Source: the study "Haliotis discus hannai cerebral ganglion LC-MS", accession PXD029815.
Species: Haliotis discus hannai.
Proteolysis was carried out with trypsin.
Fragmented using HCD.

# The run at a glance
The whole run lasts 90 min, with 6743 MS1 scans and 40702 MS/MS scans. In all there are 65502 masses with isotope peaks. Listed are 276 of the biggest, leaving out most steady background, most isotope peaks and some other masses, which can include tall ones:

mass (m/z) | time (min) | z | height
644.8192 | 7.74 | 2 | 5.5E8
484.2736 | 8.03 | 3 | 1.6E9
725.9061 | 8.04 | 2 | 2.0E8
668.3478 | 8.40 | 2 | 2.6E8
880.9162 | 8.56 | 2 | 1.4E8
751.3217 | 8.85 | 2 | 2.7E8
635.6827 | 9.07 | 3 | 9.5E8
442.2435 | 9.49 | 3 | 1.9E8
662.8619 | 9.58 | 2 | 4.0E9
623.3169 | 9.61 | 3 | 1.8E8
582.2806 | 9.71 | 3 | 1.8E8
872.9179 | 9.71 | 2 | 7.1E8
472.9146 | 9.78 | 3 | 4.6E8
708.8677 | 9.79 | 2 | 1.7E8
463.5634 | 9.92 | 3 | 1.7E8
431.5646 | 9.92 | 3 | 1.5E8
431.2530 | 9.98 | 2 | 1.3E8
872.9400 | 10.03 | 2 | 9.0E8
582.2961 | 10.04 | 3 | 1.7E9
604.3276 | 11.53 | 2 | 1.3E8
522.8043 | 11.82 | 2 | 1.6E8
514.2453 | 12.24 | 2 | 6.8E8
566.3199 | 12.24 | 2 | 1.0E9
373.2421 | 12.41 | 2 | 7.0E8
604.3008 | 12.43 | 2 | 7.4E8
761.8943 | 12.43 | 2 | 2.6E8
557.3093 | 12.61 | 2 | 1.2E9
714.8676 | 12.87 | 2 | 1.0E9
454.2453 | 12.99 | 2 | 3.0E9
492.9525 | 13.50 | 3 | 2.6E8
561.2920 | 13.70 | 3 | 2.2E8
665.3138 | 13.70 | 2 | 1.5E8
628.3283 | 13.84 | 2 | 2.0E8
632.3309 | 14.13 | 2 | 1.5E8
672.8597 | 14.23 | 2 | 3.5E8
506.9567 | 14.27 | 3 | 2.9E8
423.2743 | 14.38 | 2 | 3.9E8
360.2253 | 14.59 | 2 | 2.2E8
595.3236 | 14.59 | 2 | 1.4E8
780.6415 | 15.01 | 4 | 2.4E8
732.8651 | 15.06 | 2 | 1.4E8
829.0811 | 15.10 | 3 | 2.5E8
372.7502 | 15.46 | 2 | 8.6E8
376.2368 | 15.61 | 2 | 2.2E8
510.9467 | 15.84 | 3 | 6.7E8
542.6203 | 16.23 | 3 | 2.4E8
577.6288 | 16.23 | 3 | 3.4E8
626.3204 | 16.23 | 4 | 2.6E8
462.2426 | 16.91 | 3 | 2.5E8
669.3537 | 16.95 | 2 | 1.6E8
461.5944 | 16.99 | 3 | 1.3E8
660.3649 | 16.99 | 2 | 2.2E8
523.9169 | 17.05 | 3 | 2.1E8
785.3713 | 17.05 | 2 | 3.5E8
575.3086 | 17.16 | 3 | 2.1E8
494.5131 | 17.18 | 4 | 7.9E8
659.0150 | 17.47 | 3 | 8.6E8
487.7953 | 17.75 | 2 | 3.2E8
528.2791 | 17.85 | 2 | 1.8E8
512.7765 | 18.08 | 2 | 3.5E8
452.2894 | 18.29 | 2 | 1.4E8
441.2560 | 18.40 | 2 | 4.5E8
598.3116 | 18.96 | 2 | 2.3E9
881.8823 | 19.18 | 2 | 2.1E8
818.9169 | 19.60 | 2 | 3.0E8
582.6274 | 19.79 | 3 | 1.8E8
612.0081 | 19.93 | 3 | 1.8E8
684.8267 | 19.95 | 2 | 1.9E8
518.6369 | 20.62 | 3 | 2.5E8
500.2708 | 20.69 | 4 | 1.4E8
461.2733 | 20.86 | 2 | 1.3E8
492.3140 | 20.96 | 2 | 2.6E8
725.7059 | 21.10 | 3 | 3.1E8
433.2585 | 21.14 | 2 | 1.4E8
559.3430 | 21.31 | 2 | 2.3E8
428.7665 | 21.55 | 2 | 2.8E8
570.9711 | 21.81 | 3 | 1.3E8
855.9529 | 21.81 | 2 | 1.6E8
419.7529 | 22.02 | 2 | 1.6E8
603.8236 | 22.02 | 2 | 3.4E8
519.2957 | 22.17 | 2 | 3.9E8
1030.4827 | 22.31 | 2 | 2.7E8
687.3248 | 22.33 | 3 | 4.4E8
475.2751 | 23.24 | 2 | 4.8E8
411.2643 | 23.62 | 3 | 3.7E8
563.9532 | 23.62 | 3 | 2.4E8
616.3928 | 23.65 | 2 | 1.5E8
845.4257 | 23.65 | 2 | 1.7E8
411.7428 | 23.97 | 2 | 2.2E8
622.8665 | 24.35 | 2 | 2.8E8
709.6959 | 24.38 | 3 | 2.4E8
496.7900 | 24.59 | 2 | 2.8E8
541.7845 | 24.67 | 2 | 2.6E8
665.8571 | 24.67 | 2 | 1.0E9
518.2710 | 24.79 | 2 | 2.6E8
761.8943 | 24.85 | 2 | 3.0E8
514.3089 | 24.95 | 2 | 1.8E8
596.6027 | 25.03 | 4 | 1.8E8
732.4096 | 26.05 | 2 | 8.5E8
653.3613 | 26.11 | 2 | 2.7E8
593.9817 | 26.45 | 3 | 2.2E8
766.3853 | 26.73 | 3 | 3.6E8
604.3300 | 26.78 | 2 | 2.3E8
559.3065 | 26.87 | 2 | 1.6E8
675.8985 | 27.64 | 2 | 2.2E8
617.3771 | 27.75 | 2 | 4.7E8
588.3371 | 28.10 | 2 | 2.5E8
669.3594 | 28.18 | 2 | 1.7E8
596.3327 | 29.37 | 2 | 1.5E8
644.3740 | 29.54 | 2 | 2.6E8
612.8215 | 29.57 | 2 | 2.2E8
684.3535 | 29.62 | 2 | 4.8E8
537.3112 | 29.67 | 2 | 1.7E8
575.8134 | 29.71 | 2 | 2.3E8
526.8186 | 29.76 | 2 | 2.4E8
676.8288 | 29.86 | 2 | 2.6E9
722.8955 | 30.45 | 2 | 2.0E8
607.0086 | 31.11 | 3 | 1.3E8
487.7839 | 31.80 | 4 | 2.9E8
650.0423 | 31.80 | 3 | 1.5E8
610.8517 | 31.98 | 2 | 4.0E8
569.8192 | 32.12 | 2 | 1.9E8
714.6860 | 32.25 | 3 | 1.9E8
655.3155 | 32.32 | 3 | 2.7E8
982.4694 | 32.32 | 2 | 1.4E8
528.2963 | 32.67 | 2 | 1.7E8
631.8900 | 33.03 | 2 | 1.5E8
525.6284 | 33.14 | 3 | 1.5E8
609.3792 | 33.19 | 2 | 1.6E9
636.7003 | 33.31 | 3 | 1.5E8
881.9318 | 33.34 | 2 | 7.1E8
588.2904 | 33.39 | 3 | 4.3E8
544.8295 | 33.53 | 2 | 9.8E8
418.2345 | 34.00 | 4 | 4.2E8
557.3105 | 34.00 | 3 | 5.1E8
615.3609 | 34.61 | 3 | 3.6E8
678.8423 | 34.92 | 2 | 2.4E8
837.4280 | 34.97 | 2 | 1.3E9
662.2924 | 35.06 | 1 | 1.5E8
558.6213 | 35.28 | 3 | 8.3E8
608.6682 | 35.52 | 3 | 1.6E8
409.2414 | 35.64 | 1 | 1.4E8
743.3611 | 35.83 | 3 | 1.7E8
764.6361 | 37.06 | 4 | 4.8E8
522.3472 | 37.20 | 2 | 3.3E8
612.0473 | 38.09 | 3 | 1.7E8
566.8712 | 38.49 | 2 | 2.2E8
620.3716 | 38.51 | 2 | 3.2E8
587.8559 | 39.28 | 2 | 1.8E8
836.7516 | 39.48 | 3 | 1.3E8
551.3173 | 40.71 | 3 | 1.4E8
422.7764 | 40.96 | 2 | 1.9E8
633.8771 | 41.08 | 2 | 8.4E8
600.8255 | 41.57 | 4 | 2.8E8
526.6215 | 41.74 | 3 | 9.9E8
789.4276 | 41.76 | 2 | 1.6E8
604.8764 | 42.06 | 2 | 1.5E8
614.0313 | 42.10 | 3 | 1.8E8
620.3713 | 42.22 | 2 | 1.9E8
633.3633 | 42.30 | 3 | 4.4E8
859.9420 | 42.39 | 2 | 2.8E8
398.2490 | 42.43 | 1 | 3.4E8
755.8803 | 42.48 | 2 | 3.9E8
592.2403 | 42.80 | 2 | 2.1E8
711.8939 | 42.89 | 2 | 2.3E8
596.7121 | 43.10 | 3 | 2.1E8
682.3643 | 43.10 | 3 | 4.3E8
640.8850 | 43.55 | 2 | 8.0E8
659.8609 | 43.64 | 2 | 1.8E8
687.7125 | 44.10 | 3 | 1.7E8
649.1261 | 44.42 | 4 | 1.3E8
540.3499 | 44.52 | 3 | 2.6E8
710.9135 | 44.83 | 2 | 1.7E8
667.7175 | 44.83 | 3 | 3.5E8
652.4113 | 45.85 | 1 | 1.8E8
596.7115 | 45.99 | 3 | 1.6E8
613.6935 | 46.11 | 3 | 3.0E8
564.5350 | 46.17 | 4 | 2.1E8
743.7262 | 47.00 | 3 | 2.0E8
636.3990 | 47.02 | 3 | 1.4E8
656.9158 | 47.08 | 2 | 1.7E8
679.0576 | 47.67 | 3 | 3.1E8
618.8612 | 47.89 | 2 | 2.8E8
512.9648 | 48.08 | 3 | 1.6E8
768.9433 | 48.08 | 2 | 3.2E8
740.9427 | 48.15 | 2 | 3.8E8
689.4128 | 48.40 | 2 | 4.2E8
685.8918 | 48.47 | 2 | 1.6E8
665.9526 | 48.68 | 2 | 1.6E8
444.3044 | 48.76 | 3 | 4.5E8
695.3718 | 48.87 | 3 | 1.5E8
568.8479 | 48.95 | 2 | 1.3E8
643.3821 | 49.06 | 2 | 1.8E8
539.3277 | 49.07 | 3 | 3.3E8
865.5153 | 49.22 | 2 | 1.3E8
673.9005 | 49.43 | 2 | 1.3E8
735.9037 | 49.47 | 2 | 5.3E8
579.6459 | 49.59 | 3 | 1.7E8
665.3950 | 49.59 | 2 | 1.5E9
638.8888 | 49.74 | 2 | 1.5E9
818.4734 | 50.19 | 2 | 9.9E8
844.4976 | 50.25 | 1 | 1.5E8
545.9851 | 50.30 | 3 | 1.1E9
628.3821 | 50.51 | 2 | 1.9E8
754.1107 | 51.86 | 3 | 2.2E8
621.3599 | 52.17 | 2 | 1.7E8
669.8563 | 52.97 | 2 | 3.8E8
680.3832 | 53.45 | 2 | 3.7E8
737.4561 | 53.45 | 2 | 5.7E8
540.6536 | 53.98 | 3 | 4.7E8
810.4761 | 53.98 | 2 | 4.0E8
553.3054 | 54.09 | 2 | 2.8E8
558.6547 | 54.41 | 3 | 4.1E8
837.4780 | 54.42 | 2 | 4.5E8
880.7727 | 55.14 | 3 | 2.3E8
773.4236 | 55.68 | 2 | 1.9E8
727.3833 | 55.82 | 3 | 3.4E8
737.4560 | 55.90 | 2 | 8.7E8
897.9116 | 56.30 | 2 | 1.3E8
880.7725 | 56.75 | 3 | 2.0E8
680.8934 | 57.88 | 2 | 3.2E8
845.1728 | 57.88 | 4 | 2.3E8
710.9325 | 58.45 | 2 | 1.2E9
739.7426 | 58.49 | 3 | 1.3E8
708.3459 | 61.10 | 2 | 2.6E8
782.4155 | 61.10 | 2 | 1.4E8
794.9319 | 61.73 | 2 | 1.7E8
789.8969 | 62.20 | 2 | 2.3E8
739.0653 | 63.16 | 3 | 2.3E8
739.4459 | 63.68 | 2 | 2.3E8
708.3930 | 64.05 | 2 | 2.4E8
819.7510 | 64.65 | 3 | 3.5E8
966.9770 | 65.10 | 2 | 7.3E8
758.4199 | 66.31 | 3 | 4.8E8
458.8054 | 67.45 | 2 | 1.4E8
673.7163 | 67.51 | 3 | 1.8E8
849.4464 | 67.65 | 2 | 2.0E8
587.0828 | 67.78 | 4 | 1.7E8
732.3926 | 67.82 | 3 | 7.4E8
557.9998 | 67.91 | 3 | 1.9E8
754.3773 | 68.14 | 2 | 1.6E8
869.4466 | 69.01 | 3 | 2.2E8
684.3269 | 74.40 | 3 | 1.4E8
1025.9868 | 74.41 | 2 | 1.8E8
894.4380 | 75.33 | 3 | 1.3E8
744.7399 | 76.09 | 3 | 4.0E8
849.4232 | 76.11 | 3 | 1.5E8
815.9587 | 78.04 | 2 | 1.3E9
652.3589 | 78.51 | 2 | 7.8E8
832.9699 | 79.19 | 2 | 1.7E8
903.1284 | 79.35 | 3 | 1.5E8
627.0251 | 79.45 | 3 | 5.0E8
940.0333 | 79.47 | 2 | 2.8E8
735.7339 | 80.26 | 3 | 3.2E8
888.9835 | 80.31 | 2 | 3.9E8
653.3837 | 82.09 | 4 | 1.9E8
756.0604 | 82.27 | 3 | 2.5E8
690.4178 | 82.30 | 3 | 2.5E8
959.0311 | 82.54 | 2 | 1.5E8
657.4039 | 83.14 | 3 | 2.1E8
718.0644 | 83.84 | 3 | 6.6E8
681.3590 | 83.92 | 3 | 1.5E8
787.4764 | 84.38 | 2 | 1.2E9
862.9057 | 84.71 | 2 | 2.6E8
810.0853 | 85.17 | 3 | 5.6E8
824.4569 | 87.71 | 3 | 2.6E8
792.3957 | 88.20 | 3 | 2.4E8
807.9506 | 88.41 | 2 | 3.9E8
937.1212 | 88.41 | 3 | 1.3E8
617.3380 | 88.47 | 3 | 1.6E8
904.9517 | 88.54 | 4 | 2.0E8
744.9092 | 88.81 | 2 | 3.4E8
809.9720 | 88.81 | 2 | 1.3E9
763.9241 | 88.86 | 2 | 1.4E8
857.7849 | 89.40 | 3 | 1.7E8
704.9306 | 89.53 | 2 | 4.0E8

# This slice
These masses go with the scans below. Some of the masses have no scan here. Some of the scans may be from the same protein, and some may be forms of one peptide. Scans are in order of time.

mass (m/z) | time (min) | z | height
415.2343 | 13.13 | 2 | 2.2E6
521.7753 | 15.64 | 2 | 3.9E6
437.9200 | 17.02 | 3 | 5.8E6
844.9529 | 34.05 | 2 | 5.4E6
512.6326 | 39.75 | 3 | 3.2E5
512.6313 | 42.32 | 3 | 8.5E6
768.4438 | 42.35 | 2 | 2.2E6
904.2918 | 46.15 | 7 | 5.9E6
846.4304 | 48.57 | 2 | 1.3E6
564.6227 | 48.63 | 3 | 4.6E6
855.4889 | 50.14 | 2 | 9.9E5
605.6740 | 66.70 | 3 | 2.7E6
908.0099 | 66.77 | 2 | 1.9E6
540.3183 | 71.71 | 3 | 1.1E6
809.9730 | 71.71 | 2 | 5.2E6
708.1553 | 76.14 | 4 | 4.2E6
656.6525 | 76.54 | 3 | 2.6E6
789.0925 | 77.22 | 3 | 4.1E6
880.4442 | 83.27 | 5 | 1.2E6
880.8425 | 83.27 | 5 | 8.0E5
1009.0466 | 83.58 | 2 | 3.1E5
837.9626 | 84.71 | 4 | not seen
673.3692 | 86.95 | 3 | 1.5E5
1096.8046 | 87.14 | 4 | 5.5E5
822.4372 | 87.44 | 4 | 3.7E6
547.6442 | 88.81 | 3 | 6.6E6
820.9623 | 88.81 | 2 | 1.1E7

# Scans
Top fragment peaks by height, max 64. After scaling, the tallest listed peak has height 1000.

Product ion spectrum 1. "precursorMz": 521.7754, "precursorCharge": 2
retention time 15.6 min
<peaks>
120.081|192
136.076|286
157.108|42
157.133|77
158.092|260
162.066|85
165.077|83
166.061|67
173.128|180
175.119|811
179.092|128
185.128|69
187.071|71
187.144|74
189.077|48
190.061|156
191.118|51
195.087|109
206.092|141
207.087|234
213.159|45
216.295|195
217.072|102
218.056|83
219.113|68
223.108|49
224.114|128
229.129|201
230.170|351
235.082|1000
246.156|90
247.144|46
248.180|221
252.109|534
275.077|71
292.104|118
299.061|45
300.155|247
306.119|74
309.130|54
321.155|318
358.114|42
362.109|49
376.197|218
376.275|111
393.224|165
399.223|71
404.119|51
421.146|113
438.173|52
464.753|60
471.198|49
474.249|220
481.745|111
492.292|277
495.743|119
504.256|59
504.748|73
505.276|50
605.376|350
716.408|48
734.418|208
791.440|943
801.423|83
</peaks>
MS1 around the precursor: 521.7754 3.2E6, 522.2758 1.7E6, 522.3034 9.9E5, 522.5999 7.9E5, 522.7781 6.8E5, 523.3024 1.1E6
Top hit: NHGEIVFAR
Chance of being right: 0.99
Ions assigned: imm. F = 120.081; y1-H2O = 157.108; y1-NH3 = 158.092; y1 = 175.119; int(GE) = 187.071; int(FA-CO) = 191.118; int(HG) = 195.087; int(IV) = 213.159; int(FA) = 219.113; a2 = 224.114; y2-NH3 = 229.129; b2-NH3 = 235.082; y2 = 246.156; int(VF) = 247.144; b2 = 252.109; b3-NH3 = 292.104; int(GEI) = 300.155; b3 = 309.130; y3-NH3 = 376.197; y3 = 393.224; int(GEIV) = 399.223; b4-NH3 = 421.146; b4 = 438.173; y8^2 = 464.753; y4 = 492.292; y5 = 605.376; y6-H2O = 716.408; y6 = 734.418; y7 = 791.440

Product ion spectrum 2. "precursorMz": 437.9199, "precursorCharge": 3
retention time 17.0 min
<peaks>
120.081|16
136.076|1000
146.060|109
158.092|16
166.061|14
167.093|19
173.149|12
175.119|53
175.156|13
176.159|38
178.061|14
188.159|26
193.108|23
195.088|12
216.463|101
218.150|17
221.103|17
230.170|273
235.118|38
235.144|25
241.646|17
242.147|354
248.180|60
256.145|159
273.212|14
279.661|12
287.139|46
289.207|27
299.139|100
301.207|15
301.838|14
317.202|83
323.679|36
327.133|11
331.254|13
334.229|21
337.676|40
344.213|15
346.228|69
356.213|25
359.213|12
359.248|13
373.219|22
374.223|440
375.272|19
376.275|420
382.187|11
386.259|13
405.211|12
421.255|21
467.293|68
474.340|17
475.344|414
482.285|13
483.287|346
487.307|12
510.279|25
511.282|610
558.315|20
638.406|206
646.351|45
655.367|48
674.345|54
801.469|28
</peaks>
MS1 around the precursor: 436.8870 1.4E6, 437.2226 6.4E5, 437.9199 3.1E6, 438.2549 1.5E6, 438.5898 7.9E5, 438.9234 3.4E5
Top hit: [TMT6plex]-SGHYYVK[TMT6plex]
Chance of being right: 0.99
Ions assigned: imm. Y = 136.076; int(GH-CO) = 167.093; int(GH) = 195.088; tag ion = 230.170; b3^2 = 256.145; a1 = 289.207; int(YY-CO) = 299.139; b1 = 317.202; int(YY) = 327.133; b4^2 = 337.676; a2 = 346.228; b2-H2O = 356.213; y1-NH3 = 359.248; b2 = 374.223; y1 = 376.275; y2 = 475.344; a3 = 483.287; b3 = 511.282; y3 = 638.406; a4 = 646.351; b4 = 674.345; y4 = 801.469

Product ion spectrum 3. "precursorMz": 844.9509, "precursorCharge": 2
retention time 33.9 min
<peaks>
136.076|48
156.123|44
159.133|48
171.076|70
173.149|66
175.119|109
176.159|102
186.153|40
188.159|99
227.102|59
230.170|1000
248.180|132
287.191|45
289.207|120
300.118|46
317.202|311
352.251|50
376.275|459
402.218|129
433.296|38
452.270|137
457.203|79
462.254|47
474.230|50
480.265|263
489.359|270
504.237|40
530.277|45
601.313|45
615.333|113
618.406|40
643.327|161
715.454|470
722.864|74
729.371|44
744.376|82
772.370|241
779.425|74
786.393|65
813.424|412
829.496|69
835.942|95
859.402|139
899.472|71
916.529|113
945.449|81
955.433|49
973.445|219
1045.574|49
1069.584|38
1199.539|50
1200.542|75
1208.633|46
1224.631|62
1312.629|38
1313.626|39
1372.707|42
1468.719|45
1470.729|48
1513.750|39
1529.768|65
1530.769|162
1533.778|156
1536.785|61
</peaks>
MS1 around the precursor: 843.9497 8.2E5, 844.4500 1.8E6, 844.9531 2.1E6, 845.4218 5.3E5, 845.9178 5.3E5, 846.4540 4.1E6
Top hit: [TMT6plex]-SYYESNPELK[TMT6plex] at M+1
Chance of being right: 0.99
Ions assigned: imm. Y = 136.076; int(PE) = 227.102; tag ion = 230.170; a1 = 289.207; b1 = 317.202; y1 = 376.275; a2 = 452.270; b2-H2O = 462.254; b2 = 480.265; y2 = 489.359; a3 = 615.333; y3 = 618.406; b3 = 643.327; y4 = 715.454; a4 = 744.376; b4 = 772.370; y5 = 829.496; precursor-NH3^2 = 835.942; b5 = 859.402; y6 = 916.529; a6 = 945.449; b6-H2O = 955.433; b6 = 973.445; y7 = 1045.574; b8 = 1199.539; b8 M+1 = 1200.542; y8 = 1208.633; b9 = 1312.629; b9 M+1 = 1313.626

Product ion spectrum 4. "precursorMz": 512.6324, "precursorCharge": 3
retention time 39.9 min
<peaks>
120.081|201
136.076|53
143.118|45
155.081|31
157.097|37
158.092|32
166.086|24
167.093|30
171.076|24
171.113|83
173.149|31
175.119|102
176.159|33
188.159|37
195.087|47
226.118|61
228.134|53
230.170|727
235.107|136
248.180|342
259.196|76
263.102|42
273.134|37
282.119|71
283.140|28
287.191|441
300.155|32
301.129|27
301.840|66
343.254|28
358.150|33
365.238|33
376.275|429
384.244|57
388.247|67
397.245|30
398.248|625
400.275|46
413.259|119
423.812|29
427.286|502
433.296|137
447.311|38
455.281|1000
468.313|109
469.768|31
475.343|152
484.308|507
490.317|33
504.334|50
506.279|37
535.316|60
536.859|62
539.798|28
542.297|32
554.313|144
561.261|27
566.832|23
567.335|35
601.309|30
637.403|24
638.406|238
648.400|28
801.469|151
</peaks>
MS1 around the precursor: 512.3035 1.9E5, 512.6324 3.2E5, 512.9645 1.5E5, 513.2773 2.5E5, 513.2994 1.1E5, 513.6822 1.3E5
Against scan 2, this peptide measures about 224.14 Da heavier. The peaks in common include that scan's y1, y2, y3 and y4.
Top hit: LGVALSGHYYVK[TMT6plex]
Chance of being right: 0.85
Ions assigned: imm. Y = 136.076; a2 = 143.118; b2 = 171.113; tag ion = 230.170; y1 = 376.275; y5^2 = 469.768; y2 = 475.343; y3 = 638.406; y4 = 801.469

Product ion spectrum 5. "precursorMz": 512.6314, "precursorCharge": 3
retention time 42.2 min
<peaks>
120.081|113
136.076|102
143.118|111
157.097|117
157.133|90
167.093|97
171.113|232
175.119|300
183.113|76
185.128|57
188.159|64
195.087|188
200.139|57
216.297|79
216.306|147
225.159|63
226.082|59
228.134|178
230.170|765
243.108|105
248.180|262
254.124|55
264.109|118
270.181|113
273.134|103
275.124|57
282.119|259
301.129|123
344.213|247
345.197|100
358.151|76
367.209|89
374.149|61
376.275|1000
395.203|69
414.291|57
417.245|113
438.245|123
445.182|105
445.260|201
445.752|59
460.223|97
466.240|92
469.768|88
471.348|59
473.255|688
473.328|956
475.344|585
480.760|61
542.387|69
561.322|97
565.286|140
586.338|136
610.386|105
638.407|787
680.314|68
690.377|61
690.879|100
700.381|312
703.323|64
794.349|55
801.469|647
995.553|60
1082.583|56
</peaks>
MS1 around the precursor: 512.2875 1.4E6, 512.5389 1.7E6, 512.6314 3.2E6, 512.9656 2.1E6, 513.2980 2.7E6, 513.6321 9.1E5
The same precursor as scan 4, but 2 min later. The peaks in common include that scan's b2, y1, y2, y3, y4 and y5^2.
Top hit: LGVALSGHYYVK[TMT6plex]
Chance of being right: 0.99
Ions assigned: imm. Y = 136.076; a2 = 143.118; b2 = 171.113; int(GVA) = 228.134; tag ion = 230.170; int(SGH-H2O) = 264.109; b3 = 270.181; int(SGH) = 282.119; int(GHY) = 358.151; y1 = 376.275; int(LSGH) = 395.203; int(SGHY) = 445.182; y5^2 = 469.768; y2 = 475.344; y3 = 638.407; y4 = 801.469; y6 = 995.553; y7 = 1082.583

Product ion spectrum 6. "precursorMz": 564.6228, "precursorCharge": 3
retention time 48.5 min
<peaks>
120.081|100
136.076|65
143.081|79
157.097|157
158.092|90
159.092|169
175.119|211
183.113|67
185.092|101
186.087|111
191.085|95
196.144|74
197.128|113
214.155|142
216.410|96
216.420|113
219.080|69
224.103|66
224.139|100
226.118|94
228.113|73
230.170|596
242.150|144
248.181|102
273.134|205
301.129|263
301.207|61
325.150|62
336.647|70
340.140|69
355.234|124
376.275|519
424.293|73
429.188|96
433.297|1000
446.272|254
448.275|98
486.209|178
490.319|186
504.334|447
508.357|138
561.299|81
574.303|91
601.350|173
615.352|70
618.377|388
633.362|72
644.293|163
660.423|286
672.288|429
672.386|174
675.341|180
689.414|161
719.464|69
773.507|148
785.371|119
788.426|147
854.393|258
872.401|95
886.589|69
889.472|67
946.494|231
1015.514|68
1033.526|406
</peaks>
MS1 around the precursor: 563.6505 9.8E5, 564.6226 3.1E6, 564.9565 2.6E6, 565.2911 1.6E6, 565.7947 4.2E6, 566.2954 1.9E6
Top hit: HYGAGWLSMANAGK[TMT6plex]
Chance of being right: 0.99
Ions assigned: imm. Y = 136.076; int(AN-CO) = 158.092; imm. W = 159.092; int(AN) = 186.087; int(SM-CO) = 191.085; int(SM) = 219.080; tag ion = 230.170; a2 = 273.134; b2 = 301.129; b6^2 = 336.647; b3-H2O = 340.140; y1 = 376.275; b4 = 429.188; y2 = 433.297; b5 = 486.209; y3 = 504.334; y4-NH3 = 601.350; y4 = 618.377; a6 = 644.293; b6 = 672.288; y5-NH3 = 672.386; y5 = 689.414; b7 = 785.371; b8-H2O = 854.393; b8 = 872.401; y7-H2O = 889.472

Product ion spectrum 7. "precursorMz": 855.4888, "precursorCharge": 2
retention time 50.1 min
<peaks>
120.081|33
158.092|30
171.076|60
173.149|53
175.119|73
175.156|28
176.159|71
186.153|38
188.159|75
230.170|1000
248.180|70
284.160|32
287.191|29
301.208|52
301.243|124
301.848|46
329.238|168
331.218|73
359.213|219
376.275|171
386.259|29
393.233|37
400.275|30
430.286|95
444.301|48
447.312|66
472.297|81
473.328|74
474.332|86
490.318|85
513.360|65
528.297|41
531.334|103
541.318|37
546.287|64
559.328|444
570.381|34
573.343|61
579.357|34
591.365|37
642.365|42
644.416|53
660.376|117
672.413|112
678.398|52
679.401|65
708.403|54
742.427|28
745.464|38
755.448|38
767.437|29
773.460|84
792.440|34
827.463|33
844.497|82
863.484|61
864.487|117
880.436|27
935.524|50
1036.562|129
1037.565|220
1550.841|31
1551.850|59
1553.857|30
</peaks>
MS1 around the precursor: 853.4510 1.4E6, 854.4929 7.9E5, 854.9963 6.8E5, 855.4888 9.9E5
Top hit: [TMT6plex]-VTEIPFNSTNK[TMT6plex] at M+2
Chance of being right: 0.99
Ions assigned: imm. F = 120.081; tag ion = 230.170; a1 = 301.243; b1 = 329.238; y1 = 376.275; b2 = 430.286; y2 = 490.318; a3 = 531.334; b3-H2O = 541.318; b3 = 559.328; y3 = 591.365; a4 = 644.416; b4 = 672.413; y4 = 678.398; y4 M+1 = 679.401; y5 = 792.440; y7 = 1036.562; y7 M+1 = 1037.565

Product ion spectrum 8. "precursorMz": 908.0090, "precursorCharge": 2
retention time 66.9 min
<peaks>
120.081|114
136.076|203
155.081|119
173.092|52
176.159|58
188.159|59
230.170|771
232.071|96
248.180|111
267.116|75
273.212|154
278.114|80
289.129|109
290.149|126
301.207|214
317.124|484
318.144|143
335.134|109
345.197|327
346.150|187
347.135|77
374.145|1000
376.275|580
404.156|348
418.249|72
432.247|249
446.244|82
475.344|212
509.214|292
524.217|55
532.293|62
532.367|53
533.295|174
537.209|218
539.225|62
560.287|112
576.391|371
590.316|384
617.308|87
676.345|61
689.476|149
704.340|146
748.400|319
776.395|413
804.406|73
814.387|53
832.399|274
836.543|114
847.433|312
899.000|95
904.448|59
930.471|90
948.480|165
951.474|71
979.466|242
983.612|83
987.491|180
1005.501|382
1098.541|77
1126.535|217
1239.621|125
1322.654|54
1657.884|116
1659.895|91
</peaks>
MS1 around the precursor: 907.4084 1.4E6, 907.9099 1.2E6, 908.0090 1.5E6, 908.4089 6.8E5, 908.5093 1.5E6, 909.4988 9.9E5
Top hit: [TMT6plex]-DTNGSQFFITVK[TMT6plex]
Chance of being right: 0.99
Ions assigned: imm. F = 120.081; tag ion = 230.170; b1 = 345.197; y1 = 376.275; a2 = 418.249; b2 = 446.244; y2 = 475.344; a3 = 532.293; b3 = 560.287; y3 = 576.391; b4 = 617.308; a5 = 676.345; y4 = 689.476; b5 = 704.340; a6 = 804.406; b6-H2O = 814.387; b6 = 832.399; y5 = 836.543; precursor-H2O^2 = 899.000; a7 = 951.474; b7 = 979.466; y6 = 983.612; a8 = 1098.541; b8 = 1126.535; b9 = 1239.621; b10-H2O = 1322.654

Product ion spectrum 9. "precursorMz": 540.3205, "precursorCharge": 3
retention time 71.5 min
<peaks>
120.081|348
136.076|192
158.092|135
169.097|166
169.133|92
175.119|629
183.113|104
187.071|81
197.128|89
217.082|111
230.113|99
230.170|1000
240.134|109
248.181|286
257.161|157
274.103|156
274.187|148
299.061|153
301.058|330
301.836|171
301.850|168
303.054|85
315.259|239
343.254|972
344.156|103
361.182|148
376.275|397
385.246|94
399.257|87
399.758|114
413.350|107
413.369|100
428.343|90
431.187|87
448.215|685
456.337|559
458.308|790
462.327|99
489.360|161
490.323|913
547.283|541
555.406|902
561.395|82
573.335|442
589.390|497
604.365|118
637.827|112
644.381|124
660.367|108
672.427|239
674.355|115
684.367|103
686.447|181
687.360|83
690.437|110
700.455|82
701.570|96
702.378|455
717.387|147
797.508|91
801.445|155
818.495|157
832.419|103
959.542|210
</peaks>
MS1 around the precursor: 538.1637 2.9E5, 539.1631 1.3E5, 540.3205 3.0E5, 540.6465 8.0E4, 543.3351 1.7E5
Top hit: [TMT6plex]-LFVTQVEDALVR
Chance of being right: 0.90
Ions assigned: imm. F = 120.081; y1-NH3 = 158.092; y1 = 175.119; int(DA) = 187.071; int(TQ) = 230.113; tag ion = 230.170; y2-NH3 = 257.161; y2 = 274.187; a1 = 315.259; b1 = 343.254; y4 = 458.308; a2 = 462.327; b2 = 490.323; a3 = 561.395; y5 = 573.335; b3 = 589.390; b4-H2O = 672.427; y6-H2O = 684.367; b4 = 690.437; y6 = 702.378; y7 = 801.445; b5 = 818.495

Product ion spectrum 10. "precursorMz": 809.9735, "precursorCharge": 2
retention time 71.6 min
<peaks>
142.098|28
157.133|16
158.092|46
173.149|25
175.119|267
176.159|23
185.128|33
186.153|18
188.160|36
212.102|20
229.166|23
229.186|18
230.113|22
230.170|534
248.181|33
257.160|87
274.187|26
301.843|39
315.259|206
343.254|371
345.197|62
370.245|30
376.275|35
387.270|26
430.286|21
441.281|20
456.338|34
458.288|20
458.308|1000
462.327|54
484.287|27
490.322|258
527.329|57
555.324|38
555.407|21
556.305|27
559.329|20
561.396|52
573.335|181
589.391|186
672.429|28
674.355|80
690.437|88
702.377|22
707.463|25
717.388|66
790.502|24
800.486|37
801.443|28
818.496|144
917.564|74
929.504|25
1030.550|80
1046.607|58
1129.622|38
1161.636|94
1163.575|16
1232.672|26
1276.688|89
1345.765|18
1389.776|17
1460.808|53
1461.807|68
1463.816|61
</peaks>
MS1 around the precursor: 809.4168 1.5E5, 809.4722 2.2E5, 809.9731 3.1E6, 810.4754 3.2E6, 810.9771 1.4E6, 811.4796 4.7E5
Same neutral mass as scan 9, at another charge and at about the same time. The peaks in common include that scan's b4, b5, y1, y2, y4, y5, y6 and y7.
Top hit: [TMT6plex]-LFVTQVEDALVR
Chance of being right: 0.99
Ions assigned: int(AL-CO) = 157.133; y1-NH3 = 158.092; y1 = 175.119; int(AL) = 185.128; int(TQ-H2O) = 212.102; int(TQ) = 230.113; tag ion = 230.170; y2-NH3 = 257.160; y2 = 274.187; a1 = 315.259; b1 = 343.254; y3-NH3 = 370.245; y3 = 387.270; y4-NH3 = 441.281; y4 = 458.308; a2 = 462.327; b2 = 490.322; y5-H2O = 555.324; y5-NH3 = 556.305; a3 = 561.396; y5 = 573.335; b3 = 589.391; b4-H2O = 672.429; b4 = 690.437; y6 = 702.377; a5 = 790.502; b5-H2O = 800.486; y7 = 801.443; b5 = 818.496; b6 = 917.564; y8 = 929.504; y9 = 1030.550; b7 = 1046.607; y10 = 1129.622; b8 = 1161.636; b9 = 1232.672; y11 = 1276.688; b10 = 1345.765

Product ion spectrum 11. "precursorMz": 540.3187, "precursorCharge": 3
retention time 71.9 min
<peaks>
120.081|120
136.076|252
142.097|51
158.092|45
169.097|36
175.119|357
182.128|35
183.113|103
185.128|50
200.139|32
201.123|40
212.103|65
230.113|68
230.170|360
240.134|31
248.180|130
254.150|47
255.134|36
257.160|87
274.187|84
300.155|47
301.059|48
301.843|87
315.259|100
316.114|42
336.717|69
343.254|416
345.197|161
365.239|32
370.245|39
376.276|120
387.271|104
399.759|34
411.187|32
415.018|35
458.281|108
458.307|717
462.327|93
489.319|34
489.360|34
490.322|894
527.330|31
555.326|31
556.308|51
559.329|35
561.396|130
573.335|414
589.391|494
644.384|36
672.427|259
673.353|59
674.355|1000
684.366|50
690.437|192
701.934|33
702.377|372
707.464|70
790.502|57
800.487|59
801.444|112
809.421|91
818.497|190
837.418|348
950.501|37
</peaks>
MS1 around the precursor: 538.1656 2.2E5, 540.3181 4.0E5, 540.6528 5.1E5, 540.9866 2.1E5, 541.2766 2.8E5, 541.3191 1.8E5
The same neutral mass as scan 10, in a different charge state and at about the same time. The peaks in common include that scan's b5, y1, y2, y3, y4, y5, y6 and y7.
Top hit: [TMT6plex]-LFVTQVEDALVR
Chance of being right: 0.99
Ions assigned: imm. F = 120.081; y1-NH3 = 158.092; y1 = 175.119; int(VT-H2O) = 183.113; int(AL) = 185.128; int(VT) = 201.123; int(TQ-H2O) = 212.103; int(TQ) = 230.113; tag ion = 230.170; y2-NH3 = 257.160; y2 = 274.187; int(DAL) = 300.155; a1 = 315.259; int(EDA) = 316.114; b1 = 343.254; y3-NH3 = 370.245; y3 = 387.271; y4 = 458.307; a2 = 462.327; b2 = 490.322; y5-H2O = 555.326; y5-NH3 = 556.308; a3 = 561.396; y5 = 573.335; b3 = 589.391; b4-H2O = 672.427; y6-H2O = 684.366; b4 = 690.437; y6 = 702.377; a5 = 790.502; b5-H2O = 800.487; y7 = 801.444; b5 = 818.497

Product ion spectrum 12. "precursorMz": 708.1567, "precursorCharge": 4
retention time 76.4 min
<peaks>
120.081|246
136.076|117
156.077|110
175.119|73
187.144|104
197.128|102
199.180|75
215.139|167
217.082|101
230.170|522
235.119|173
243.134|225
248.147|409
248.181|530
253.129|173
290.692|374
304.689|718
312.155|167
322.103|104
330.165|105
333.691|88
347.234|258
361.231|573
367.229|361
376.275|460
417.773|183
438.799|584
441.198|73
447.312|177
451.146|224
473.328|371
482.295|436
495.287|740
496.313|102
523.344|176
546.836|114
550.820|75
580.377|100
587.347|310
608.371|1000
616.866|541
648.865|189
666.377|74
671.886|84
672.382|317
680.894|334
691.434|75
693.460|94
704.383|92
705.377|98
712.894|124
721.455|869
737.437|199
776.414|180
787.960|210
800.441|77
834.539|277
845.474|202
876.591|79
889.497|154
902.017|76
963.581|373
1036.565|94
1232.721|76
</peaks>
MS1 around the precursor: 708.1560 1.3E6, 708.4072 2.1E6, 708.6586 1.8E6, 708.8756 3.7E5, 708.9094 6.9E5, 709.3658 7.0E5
Top hit: unknown

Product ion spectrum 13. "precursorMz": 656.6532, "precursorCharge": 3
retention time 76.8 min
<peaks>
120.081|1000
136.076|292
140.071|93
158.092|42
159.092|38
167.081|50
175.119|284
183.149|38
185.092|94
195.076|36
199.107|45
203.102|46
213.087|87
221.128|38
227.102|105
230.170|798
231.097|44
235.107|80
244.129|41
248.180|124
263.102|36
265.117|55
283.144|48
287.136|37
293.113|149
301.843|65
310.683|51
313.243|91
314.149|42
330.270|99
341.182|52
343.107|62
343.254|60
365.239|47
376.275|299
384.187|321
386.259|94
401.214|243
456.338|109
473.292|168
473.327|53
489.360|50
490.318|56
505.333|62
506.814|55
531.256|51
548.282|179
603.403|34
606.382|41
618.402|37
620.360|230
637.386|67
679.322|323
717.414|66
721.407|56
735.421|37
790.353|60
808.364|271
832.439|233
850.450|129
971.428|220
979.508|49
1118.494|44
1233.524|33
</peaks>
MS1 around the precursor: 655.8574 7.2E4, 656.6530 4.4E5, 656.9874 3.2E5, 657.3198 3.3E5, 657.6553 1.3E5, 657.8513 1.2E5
Top hit: ETFK[TMT6plex]DFYEMFPER
Chance of being right: 0.99
Ions assigned: imm. F = 120.081; imm. Y = 136.076; y1-NH3 = 158.092; y1 = 175.119; int(PE-CO) = 199.107; a2 = 203.102; b2-H2O = 213.087; int(PE) = 227.102; tag ion = 230.170; b2 = 231.097; int(DF-CO) = 235.107; int(DF) = 263.102; int(YE-CO) = 265.117; y2-NH3 = 287.136; int(YE) = 293.113; y3-NH3 = 384.187; y3 = 401.214; int(K[TMT6plex]D) = 473.292; int(FK[TMT6plex]) = 505.333; y4-NH3 = 531.256; y4 = 548.282; int(TFK[TMT6plex]) = 606.382; int(FK[TMT6plex]D) = 620.360; y5 = 679.322; b4-H2O = 717.414; int(TFK[TMT6plex]D) = 721.407; b4 = 735.421; y6-H2O = 790.353; y6 = 808.364; b5-H2O = 832.439; b5 = 850.450; y7 = 971.428; b6-H2O = 979.508; y8 = 1118.494; y9 = 1233.524

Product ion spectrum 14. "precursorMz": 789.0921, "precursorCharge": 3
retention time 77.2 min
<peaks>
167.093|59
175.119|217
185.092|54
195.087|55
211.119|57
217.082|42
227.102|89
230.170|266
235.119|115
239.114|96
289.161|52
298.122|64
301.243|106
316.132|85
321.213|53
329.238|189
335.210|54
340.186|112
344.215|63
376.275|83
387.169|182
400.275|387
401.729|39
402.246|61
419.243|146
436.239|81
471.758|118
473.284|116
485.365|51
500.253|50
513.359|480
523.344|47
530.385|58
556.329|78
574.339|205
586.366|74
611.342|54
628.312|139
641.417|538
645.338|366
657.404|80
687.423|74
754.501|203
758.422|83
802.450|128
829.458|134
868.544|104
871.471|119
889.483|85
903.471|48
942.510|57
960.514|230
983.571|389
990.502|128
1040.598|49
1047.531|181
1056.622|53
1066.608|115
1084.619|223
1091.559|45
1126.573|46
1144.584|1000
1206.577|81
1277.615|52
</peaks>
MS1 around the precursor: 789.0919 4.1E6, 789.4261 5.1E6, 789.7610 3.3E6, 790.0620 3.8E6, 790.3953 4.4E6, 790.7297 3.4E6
Top hit: [TMT6plex]-VAIQLNDTHPSMAIPELMR
Chance of being right: 0.99
Ions assigned: y1 = 175.119; int(PS) = 185.092; int(TH-CO) = 211.119; int(DT) = 217.082; int(PE) = 227.102; tag ion = 230.170; int(HP) = 235.119; int(TH) = 239.114; int(PSM-H2O) = 298.122; a1 = 301.243; int(PSM) = 316.132; b1 = 329.238; int(IPE) = 340.186; int(PSMA) = 387.169; b2 = 400.275; y3 = 419.243; a3 = 485.365; int(PSMAI) = 500.253; b3 = 513.359; b9^2 = 611.342; y5-NH3 = 628.312; b4 = 641.417; y5 = 645.338; b5 = 754.501; y6 = 758.422; y7 = 829.458; b6 = 868.544; b7 = 983.571; y9 = 1047.531; a8 = 1056.622; b8-H2O = 1066.608; b8 = 1084.619; y10-H2O = 1126.573; y10 = 1144.584

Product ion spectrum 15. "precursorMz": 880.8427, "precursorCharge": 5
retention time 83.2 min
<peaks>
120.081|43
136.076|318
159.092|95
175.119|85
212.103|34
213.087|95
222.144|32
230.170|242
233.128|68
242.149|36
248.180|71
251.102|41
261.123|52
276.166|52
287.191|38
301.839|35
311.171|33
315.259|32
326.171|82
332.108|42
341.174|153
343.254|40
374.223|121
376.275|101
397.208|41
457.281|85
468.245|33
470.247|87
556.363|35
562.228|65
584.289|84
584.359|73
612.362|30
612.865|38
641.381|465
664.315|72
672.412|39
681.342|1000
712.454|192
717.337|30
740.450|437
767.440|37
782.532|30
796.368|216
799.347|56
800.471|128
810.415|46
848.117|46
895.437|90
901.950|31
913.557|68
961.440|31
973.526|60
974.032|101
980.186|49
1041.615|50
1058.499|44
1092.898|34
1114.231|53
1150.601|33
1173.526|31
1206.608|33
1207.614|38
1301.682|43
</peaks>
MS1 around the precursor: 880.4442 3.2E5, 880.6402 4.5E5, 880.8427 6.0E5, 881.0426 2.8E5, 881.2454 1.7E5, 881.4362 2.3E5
Top hit: [TMT6plex]-GSPIGVPYWDWTK[TMT6plex]PM[Oxidation]THLPDLAASEDYVDPNGHTR at M+3
Chance of being right: 0.50
Not ruled out: [TMT6plex]-GSPIGVPYWDWTK[TMT6plex]PMTHLP[Oxidation]DLAASEDYVDPNGHTR at M+3, 0.20; [TMT6plex]-GSPIGVPYWDWTK[TMT6plex]P[Oxidation]MTHLPDLAASEDYVDPNGHTR at M+3, 0.20
Ions assigned (top candidate): imm. Y = 136.076; imm. W = 159.092; y1 = 175.119; int(PN) = 212.103; int(PD) = 213.087; tag ion = 230.170; int(PY-CO) = 233.128; int(PY) = 261.123; y2 = 276.166; b1 = 287.191; int(LPD) = 326.171; int(SED) = 332.108; y6^2 = 341.174; b2 = 374.223; int(PDLA) = 397.208; int(PDLAA) = 468.245; y4 = 470.247; a4 = 556.363; int(PYWD) = 562.228; y5 = 584.289; b4 = 584.359; b5 = 641.381; y6-NH3 = 664.315; y6 = 681.342; a6 = 712.454; b6 = 740.450; y7 = 796.368; y8 = 895.437; b13^2 = 973.526; b13^2 M+1 = 974.032; y9 = 1058.499; y10 = 1173.526; b10 = 1301.682

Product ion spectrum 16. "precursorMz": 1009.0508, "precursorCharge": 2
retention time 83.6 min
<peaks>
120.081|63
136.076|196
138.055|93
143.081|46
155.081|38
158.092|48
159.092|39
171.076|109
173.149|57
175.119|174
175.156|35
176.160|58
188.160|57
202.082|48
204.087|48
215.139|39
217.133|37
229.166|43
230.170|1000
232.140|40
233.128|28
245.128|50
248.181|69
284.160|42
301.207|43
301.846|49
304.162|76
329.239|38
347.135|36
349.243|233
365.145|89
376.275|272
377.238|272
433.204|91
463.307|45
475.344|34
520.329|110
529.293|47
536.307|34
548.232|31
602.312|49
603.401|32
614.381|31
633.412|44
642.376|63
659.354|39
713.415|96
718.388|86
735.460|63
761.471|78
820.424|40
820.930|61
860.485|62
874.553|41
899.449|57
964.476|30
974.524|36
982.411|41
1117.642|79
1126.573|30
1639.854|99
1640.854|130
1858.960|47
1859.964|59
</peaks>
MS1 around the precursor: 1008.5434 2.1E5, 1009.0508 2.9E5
Top hit: [TMT6plex]-FPFYDLVK[TMT6plex]DEER at M+1
Chance of being right: 0.99
Ions assigned: imm. F = 120.081; imm. Y = 136.076; y1-NH3 = 158.092; y1 = 175.119; tag ion = 230.170; y2 = 304.162; a1 = 349.243; b1 = 377.238; y3 = 433.204; y4 = 548.232; y11^2 = 820.424; y11^2 M+1 = 820.930; b5 = 899.449; y7 = 1117.642; y11 = 1639.854; y11 M+1 = 1640.854

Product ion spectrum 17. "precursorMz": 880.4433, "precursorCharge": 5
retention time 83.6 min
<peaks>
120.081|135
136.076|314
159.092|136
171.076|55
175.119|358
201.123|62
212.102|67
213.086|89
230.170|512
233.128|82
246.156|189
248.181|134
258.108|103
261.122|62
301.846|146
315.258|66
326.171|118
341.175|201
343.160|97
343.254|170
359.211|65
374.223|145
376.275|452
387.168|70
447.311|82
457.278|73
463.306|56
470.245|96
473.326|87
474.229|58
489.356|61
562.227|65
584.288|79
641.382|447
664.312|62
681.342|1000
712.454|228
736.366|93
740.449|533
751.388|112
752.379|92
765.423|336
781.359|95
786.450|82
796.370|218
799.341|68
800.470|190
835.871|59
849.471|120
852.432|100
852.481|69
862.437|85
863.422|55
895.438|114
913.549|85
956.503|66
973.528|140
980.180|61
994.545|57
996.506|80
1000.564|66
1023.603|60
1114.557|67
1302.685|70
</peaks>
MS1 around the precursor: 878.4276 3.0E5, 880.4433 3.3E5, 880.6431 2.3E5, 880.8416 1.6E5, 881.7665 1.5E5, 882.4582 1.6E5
Top hit: [TMT6plex]-GSPIGVPYWDWTK[TMT6plex]PM[Oxidation]THLPDLAASEDYVDPNGHTR at M+1
Chance of being right: 0.50
Not ruled out: [TMT6plex]-GSPIGVPYWDWTK[TMT6plex]P[Oxidation]MTHLPDLAASEDYVDPNGHTR at M+1, 0.20; [TMT6plex]-GSPIGVPYWDWTK[TMT6plex]PMTHLP[Oxidation]DLAASEDYVDPNGHTR at M+1, 0.20
Ions assigned (top candidate): imm. Y = 136.076; imm. W = 159.092; y1 = 175.119; int(PN) = 212.102; int(PD) = 213.086; tag ion = 230.170; int(PY-CO) = 233.128; int(PY) = 261.122; int(LPD) = 326.171; y6^2 = 341.175; b2 = 374.223; y4 = 470.245; int(PYWD) = 562.227; y5 = 584.288; b5 = 641.382; y6-NH3 = 664.312; y6 = 681.342; a6 = 712.454; b6 = 740.449; y7 = 796.370; y8 = 895.438; b13^2 = 973.528; b8 = 1000.564

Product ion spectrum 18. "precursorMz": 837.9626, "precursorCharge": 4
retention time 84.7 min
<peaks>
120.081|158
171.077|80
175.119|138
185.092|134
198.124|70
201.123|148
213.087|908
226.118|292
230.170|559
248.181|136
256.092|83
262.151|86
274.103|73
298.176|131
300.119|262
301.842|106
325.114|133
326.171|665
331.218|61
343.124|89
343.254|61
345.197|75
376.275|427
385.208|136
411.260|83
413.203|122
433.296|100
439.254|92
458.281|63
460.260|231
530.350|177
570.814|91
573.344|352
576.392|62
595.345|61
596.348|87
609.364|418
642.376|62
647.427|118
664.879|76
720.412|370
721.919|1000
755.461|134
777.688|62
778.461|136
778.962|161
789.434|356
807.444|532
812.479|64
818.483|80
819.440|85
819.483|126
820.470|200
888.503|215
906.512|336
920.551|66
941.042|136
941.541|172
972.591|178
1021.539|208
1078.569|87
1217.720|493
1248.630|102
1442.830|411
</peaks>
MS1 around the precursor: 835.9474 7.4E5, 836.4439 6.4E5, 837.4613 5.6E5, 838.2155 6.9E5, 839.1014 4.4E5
Top hit: [TMT6plex]-TELFSVN[Deamidated]GTSLSPDILPQPTVAYRPGK[TMT6plex] at M+2
Chance of being right: 0.90
Ions assigned: imm. F = 120.081; int(SP) = 185.092; int(PQ-CO) = 198.124; int(SL) = 201.123; int(PD) = 213.087; int(PQ) = 226.118; tag ion = 230.170; int(N[Deamidated]GT-H2O) = 256.092; int(N[Deamidated]GT) = 274.103; int(LSP) = 298.176; int(SPD) = 300.119; int(PDI) = 326.171; b1 = 331.218; y1 = 376.275; int(SLSP) = 385.208; int(LSPD) = 413.203; y2 = 433.296; int(PDIL) = 439.254; b2 = 460.260; y3 = 530.350; b3 = 573.344; y14^3 = 595.345; y9^2 = 609.364; y10-NH3^2 = 664.879; b4 = 720.412; y11^2 = 721.919; y12^2 = 778.461; y12^2 M+1 = 778.962; b5-H2O = 789.434; b5 = 807.444; b6-H2O = 888.503; b6 = 906.512; y6 = 920.551; y15^2 = 941.042; y15^2 M+1 = 941.541; b7 = 1021.539; b8 = 1078.569; y9 = 1217.720; b10-H2O = 1248.630; y11 = 1442.830

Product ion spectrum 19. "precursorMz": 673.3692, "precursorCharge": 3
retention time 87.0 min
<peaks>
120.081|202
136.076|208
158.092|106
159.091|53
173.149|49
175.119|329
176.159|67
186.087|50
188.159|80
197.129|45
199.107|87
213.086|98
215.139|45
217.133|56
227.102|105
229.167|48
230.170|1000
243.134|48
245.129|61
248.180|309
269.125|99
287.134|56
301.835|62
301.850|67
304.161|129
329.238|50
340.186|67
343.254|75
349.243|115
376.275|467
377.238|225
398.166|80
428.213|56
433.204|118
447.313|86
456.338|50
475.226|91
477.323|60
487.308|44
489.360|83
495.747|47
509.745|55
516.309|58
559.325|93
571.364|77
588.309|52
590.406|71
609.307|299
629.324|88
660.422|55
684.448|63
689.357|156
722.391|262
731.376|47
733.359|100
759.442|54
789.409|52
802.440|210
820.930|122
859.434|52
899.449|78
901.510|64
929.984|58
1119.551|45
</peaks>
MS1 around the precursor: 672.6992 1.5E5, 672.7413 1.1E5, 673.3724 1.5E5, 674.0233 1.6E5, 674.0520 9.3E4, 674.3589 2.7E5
Top hit: [TMT6plex]-FPFYDLVK[TMT6plex]DEER at M+2
Chance of being right: 0.80
Ions assigned: imm. F = 120.081; imm. Y = 136.076; y1-NH3 = 158.092; y1 = 175.119; tag ion = 230.170; y2-NH3 = 287.134; y2 = 304.161; a1 = 349.243; b1 = 377.238; y3 = 433.204; y7^2 = 559.325; y9-H2O^2 = 689.357; int(K[TMT6plex]DEE) = 731.376; b5 = 899.449

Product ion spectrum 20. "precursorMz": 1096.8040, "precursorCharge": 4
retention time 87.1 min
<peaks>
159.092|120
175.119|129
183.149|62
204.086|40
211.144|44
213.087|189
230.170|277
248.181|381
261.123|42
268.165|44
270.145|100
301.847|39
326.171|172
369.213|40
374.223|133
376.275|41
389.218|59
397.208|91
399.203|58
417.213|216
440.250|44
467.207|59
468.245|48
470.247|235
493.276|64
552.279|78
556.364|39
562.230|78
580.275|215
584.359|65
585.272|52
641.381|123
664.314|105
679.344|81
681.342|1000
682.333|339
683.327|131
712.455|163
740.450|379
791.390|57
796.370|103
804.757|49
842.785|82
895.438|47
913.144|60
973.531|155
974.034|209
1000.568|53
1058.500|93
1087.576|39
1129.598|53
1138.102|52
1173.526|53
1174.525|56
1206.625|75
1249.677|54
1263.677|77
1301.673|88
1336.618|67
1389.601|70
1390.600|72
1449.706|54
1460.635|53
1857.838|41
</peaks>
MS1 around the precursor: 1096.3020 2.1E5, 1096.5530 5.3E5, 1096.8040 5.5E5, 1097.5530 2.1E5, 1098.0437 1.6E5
Top hit: [TMT6plex]-GSPIGVPYWDWTK[TMT6plex]PMTHLPDLAASEDYVDPNGHTR at M+3
Chance of being right: 0.99
Ions assigned: imm. W = 159.092; y1 = 175.119; int(PI-CO) = 183.149; int(PI) = 211.144; int(PD) = 213.087; tag ion = 230.170; int(PY) = 261.123; int(PIG) = 268.165; int(LPD) = 326.171; b2 = 374.223; int(PDLA) = 397.208; int(GVPY) = 417.213; int(PMTH) = 467.207; int(PDLAA) = 468.245; y4 = 470.247; a4 = 556.364; int(PYWD) = 562.230; b4 = 584.359; b5 = 641.381; y6-NH3 = 664.314; y6 = 681.342; a6 = 712.455; b6 = 740.450; y7 = 796.370; b17^3 = 804.757; y8 = 895.438; b20^3 = 913.144; b13^2 = 973.531; b13^2 M+1 = 974.034; b8 = 1000.568; y9 = 1058.500; b15^2 = 1087.576; b16-NH3^2 = 1129.598; b16^2 = 1138.102; y10 = 1173.526; y10 M+1 = 1174.525; b17^2 = 1206.625; b10 = 1301.673; y12 = 1389.601; y12 M+1 = 1390.600; y13 = 1460.635

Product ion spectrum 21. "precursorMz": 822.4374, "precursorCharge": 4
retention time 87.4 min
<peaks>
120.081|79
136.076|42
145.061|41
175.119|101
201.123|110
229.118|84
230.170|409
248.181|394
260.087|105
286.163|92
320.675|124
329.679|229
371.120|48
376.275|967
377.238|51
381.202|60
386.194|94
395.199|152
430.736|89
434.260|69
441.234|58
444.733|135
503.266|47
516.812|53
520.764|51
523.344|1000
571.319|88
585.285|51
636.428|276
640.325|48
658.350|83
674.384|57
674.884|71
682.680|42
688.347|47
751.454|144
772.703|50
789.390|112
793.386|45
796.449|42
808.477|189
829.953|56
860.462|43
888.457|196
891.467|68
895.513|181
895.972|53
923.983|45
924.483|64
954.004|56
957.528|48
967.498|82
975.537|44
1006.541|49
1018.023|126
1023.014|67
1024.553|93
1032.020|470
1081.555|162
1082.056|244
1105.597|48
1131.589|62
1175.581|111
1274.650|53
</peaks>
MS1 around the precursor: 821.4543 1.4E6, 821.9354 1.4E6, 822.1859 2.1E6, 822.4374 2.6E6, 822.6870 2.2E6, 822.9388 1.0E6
Top hit: [TMT6plex]-DASHLTADEIQ[Deamidated]ALHGALHAVIGASGPLSFR at M+2
Chance of being right: 0.25
Not ruled out: [TMT6plex]-DASHLTADEIQALHGALHAVIGASGPLSFR at M+3, 0.15
Ions assigned (top candidate): imm. F = 120.081; y1 = 175.119; tag ion = 230.170; b3 = 503.266; b8^2 = 520.764; b9^2 = 585.285; b4 = 640.325; y9 = 891.467

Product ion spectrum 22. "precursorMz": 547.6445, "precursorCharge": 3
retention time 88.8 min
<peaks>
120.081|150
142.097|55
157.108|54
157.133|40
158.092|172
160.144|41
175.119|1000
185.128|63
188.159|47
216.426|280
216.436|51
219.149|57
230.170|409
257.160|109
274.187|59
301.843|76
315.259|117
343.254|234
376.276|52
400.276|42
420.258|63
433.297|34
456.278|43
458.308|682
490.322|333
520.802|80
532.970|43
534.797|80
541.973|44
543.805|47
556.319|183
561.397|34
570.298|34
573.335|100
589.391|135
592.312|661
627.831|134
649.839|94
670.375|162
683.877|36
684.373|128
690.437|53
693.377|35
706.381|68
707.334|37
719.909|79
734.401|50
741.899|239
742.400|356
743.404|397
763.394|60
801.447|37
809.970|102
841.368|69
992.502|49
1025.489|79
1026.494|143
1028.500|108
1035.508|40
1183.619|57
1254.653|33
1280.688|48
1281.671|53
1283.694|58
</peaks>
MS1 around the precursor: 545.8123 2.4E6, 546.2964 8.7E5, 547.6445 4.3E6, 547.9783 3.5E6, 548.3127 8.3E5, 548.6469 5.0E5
Against scan 9, the neutral mass is about 21.97 Da heavier. Recurring here: that scan's b1, b2, b3, b4, y1, y2, y4 and y5.
Top hit: [TMT6plex]-LFVTQVEDALVR and a sodium ion in place of a proton (+21.982 Da), position not fixed by the fragments
Chance of being right: 0.90
Ions assigned: imm. F = 120.081; y1-H2O = 157.108; int(AL-CO) = 157.133; y1-NH3 = 158.092; y1 = 175.119; int(AL) = 185.128; tag ion = 230.170; y2-NH3 = 257.160; y2 = 274.187; a1 = 315.259; b1 = 343.254; y4 = 458.308; b2 = 490.322; precursor-NH3^3 = 541.973; a3 = 561.397; y5 = 573.335; b3 = 589.391; y11^2 = 649.839; b4 = 690.437; y6-NH3 = 707.334; y9-NH3 = 1035.508; b8 = 1183.619; b9 = 1254.653

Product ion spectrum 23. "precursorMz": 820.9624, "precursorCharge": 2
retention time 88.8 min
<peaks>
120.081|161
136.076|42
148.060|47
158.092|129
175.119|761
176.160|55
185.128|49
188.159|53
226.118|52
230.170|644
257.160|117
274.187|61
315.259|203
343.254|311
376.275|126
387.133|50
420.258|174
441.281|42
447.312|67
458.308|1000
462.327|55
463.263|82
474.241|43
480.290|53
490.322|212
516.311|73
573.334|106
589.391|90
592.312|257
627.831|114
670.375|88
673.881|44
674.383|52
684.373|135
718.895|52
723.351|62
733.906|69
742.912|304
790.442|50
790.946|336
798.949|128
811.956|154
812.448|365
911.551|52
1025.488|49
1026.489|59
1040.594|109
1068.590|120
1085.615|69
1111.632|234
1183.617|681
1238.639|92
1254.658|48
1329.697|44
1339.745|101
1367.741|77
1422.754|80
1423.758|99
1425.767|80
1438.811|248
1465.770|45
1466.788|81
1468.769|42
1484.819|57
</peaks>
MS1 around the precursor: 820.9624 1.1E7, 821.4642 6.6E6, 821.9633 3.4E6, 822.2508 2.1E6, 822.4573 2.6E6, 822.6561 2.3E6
The same neutral mass as scan 22, at another charge and at about the same time. Recurring here: that scan's b2, b3, b8, b9, y1, y2, y4 and y5.
Top hit: [TMT6plex]-LFVTQVEDALVR with a sodium ion in place of a proton (+21.982 Da); the site is not settled
Chance of being right: 0.90
Ions assigned: imm. F = 120.081; y1-NH3 = 158.092; y1 = 175.119; int(AL) = 185.128; tag ion = 230.170; y2-NH3 = 257.160; y2 = 274.187; a1 = 315.259; b1 = 343.254; y4-NH3 = 441.281; y4 = 458.308; a2 = 462.327; b2 = 490.322; y5 = 573.334; b3 = 589.391; precursor-H2O^2 = 811.956; precursor-NH3^2 = 812.448; a7 = 1040.594; b7 = 1068.590; b8 = 1183.617; b9 = 1254.658; a10 = 1339.745; b10 = 1367.741

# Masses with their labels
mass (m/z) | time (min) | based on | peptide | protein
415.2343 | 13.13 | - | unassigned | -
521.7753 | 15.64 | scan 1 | NHGEIVFAR | Sodium/potassium-transporting ATPase subunit alpha (A0A386IQA3)
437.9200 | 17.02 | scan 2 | [TMT6plex]-SGHYYVK[TMT6plex] | Hemocyanin type 1 (A0A7R6RYX0)
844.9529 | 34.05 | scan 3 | [TMT6plex]-SYYESNPELK[TMT6plex] at M+1 | Pyg
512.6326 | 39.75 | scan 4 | LGVALSGHYYVK[TMT6plex] | Hemocyanin type 1 (A0A7R6RYX0)
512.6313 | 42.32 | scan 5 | LGVALSGHYYVK[TMT6plex] | Hemocyanin type 1 (A0A7R6RYX0)
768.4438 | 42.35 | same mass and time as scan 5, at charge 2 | LGVALSGHYYVK[TMT6plex] | Hemocyanin type 1 (A0A7R6RYX0)
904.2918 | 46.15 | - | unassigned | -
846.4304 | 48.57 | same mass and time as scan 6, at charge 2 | HYGAGWLSMANAGK[TMT6plex] | PPIB
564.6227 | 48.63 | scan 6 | HYGAGWLSMANAGK[TMT6plex] | PPIB
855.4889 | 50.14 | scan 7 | [TMT6plex]-VTEIPFNSTNK[TMT6plex] at M+2 | Sodium/potassium-transporting ATPase subunit alpha (A0A386IQA3)
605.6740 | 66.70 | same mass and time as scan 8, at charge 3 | [TMT6plex]-DTNGSQFFITVK[TMT6plex] | PPIB
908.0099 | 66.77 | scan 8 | [TMT6plex]-DTNGSQFFITVK[TMT6plex] | PPIB
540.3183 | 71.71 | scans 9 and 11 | [TMT6plex]-LFVTQVEDALVR | Hemocyanin type 1 (A0A7R6RYX0)
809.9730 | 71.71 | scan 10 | [TMT6plex]-LFVTQVEDALVR | Hemocyanin type 1 (A0A7R6RYX0)
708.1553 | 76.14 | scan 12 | unassigned | -
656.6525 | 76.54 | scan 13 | ETFK[TMT6plex]DFYEMFPER | Pyg
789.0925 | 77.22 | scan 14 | [TMT6plex]-VAIQLNDTHPSMAIPELMR | Pyg
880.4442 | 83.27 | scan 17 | [TMT6plex]-GSPIGVPYWDWTK[TMT6plex]PM[Oxidation]THLPDLAASEDYVDPNGHTR at M+1 (site uncertain) | Hemocyanin type 1 (A0A7R6RYX0)
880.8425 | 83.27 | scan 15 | [TMT6plex]-GSPIGVPYWDWTK[TMT6plex]PM[Oxidation]THLPDLAASEDYVDPNGHTR at M+3 (site uncertain) | Hemocyanin type 1 (A0A7R6RYX0)
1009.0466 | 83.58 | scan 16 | [TMT6plex]-FPFYDLVK[TMT6plex]DEER at M+1 | HYOU1
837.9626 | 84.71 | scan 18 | [TMT6plex]-TELFSVN[Deamidated]GTSLSPDILPQPTVAYRPGK[TMT6plex] at M+2 | Hemocyanin type 1 (A0A7R6RYX0)
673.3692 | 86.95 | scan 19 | [TMT6plex]-FPFYDLVK[TMT6plex]DEER at M+2 (uncertain) | HYOU1, if the peptide is right
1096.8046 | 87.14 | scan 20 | [TMT6plex]-GSPIGVPYWDWTK[TMT6plex]PMTHLPDLAASEDYVDPNGHTR at M+3 | Hemocyanin type 1 (A0A7R6RYX0)
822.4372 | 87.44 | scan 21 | [TMT6plex]-DASHLTADEIQ[Deamidated]ALHGALHAVIGASGPLSFR at M+2 (only a guess) | Hemocyanin type 1 (A0A7R6RYX0), if the peptide is right
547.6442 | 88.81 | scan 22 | [TMT6plex]-LFVTQVEDALVR with a sodium ion in place of a proton (+21.982 Da); the site is not settled | Hemocyanin type 1 (A0A7R6RYX0)
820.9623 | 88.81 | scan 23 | [TMT6plex]-LFVTQVEDALVR plus a sodium ion in place of a proton (+21.982 Da), site not determined | Hemocyanin type 1 (A0A7R6RYX0)

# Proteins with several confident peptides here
- Scans 1 and 7: 2 peptides of Sodium/potassium-transporting ATPase subunit alpha (A0A386IQA3, Haliotis discus). These scans cover residues 486-496 and 693-701 of its 1032 residues.
- Scans 2, 4, 5, 9, 10, 11, 15, 17, 18, 20, 22 and 23: 5 peptides of Hemocyanin type 1 (A0A7R6RYX0, Haliotis discus). These scans cover residues 386-424, 510-521 and 523-557 of its 3420 residues. Scan 21 may belong here too.
- Scans 3, 13 and 14: 3 peptides of Alpha-1,4 glucan phosphorylase (Pyg, A0A4P2VS78, Haliotis discus). These scans cover residues 335-353, 468-480 and 732-741 of its 853 residues.
- Scans 6 and 8: 2 peptides of Peptidyl-prolyl cis-trans isomerase (PPIB, A0A0H4Q136, Haliotis discus). These scans cover residues 121-146 of its 189 residues.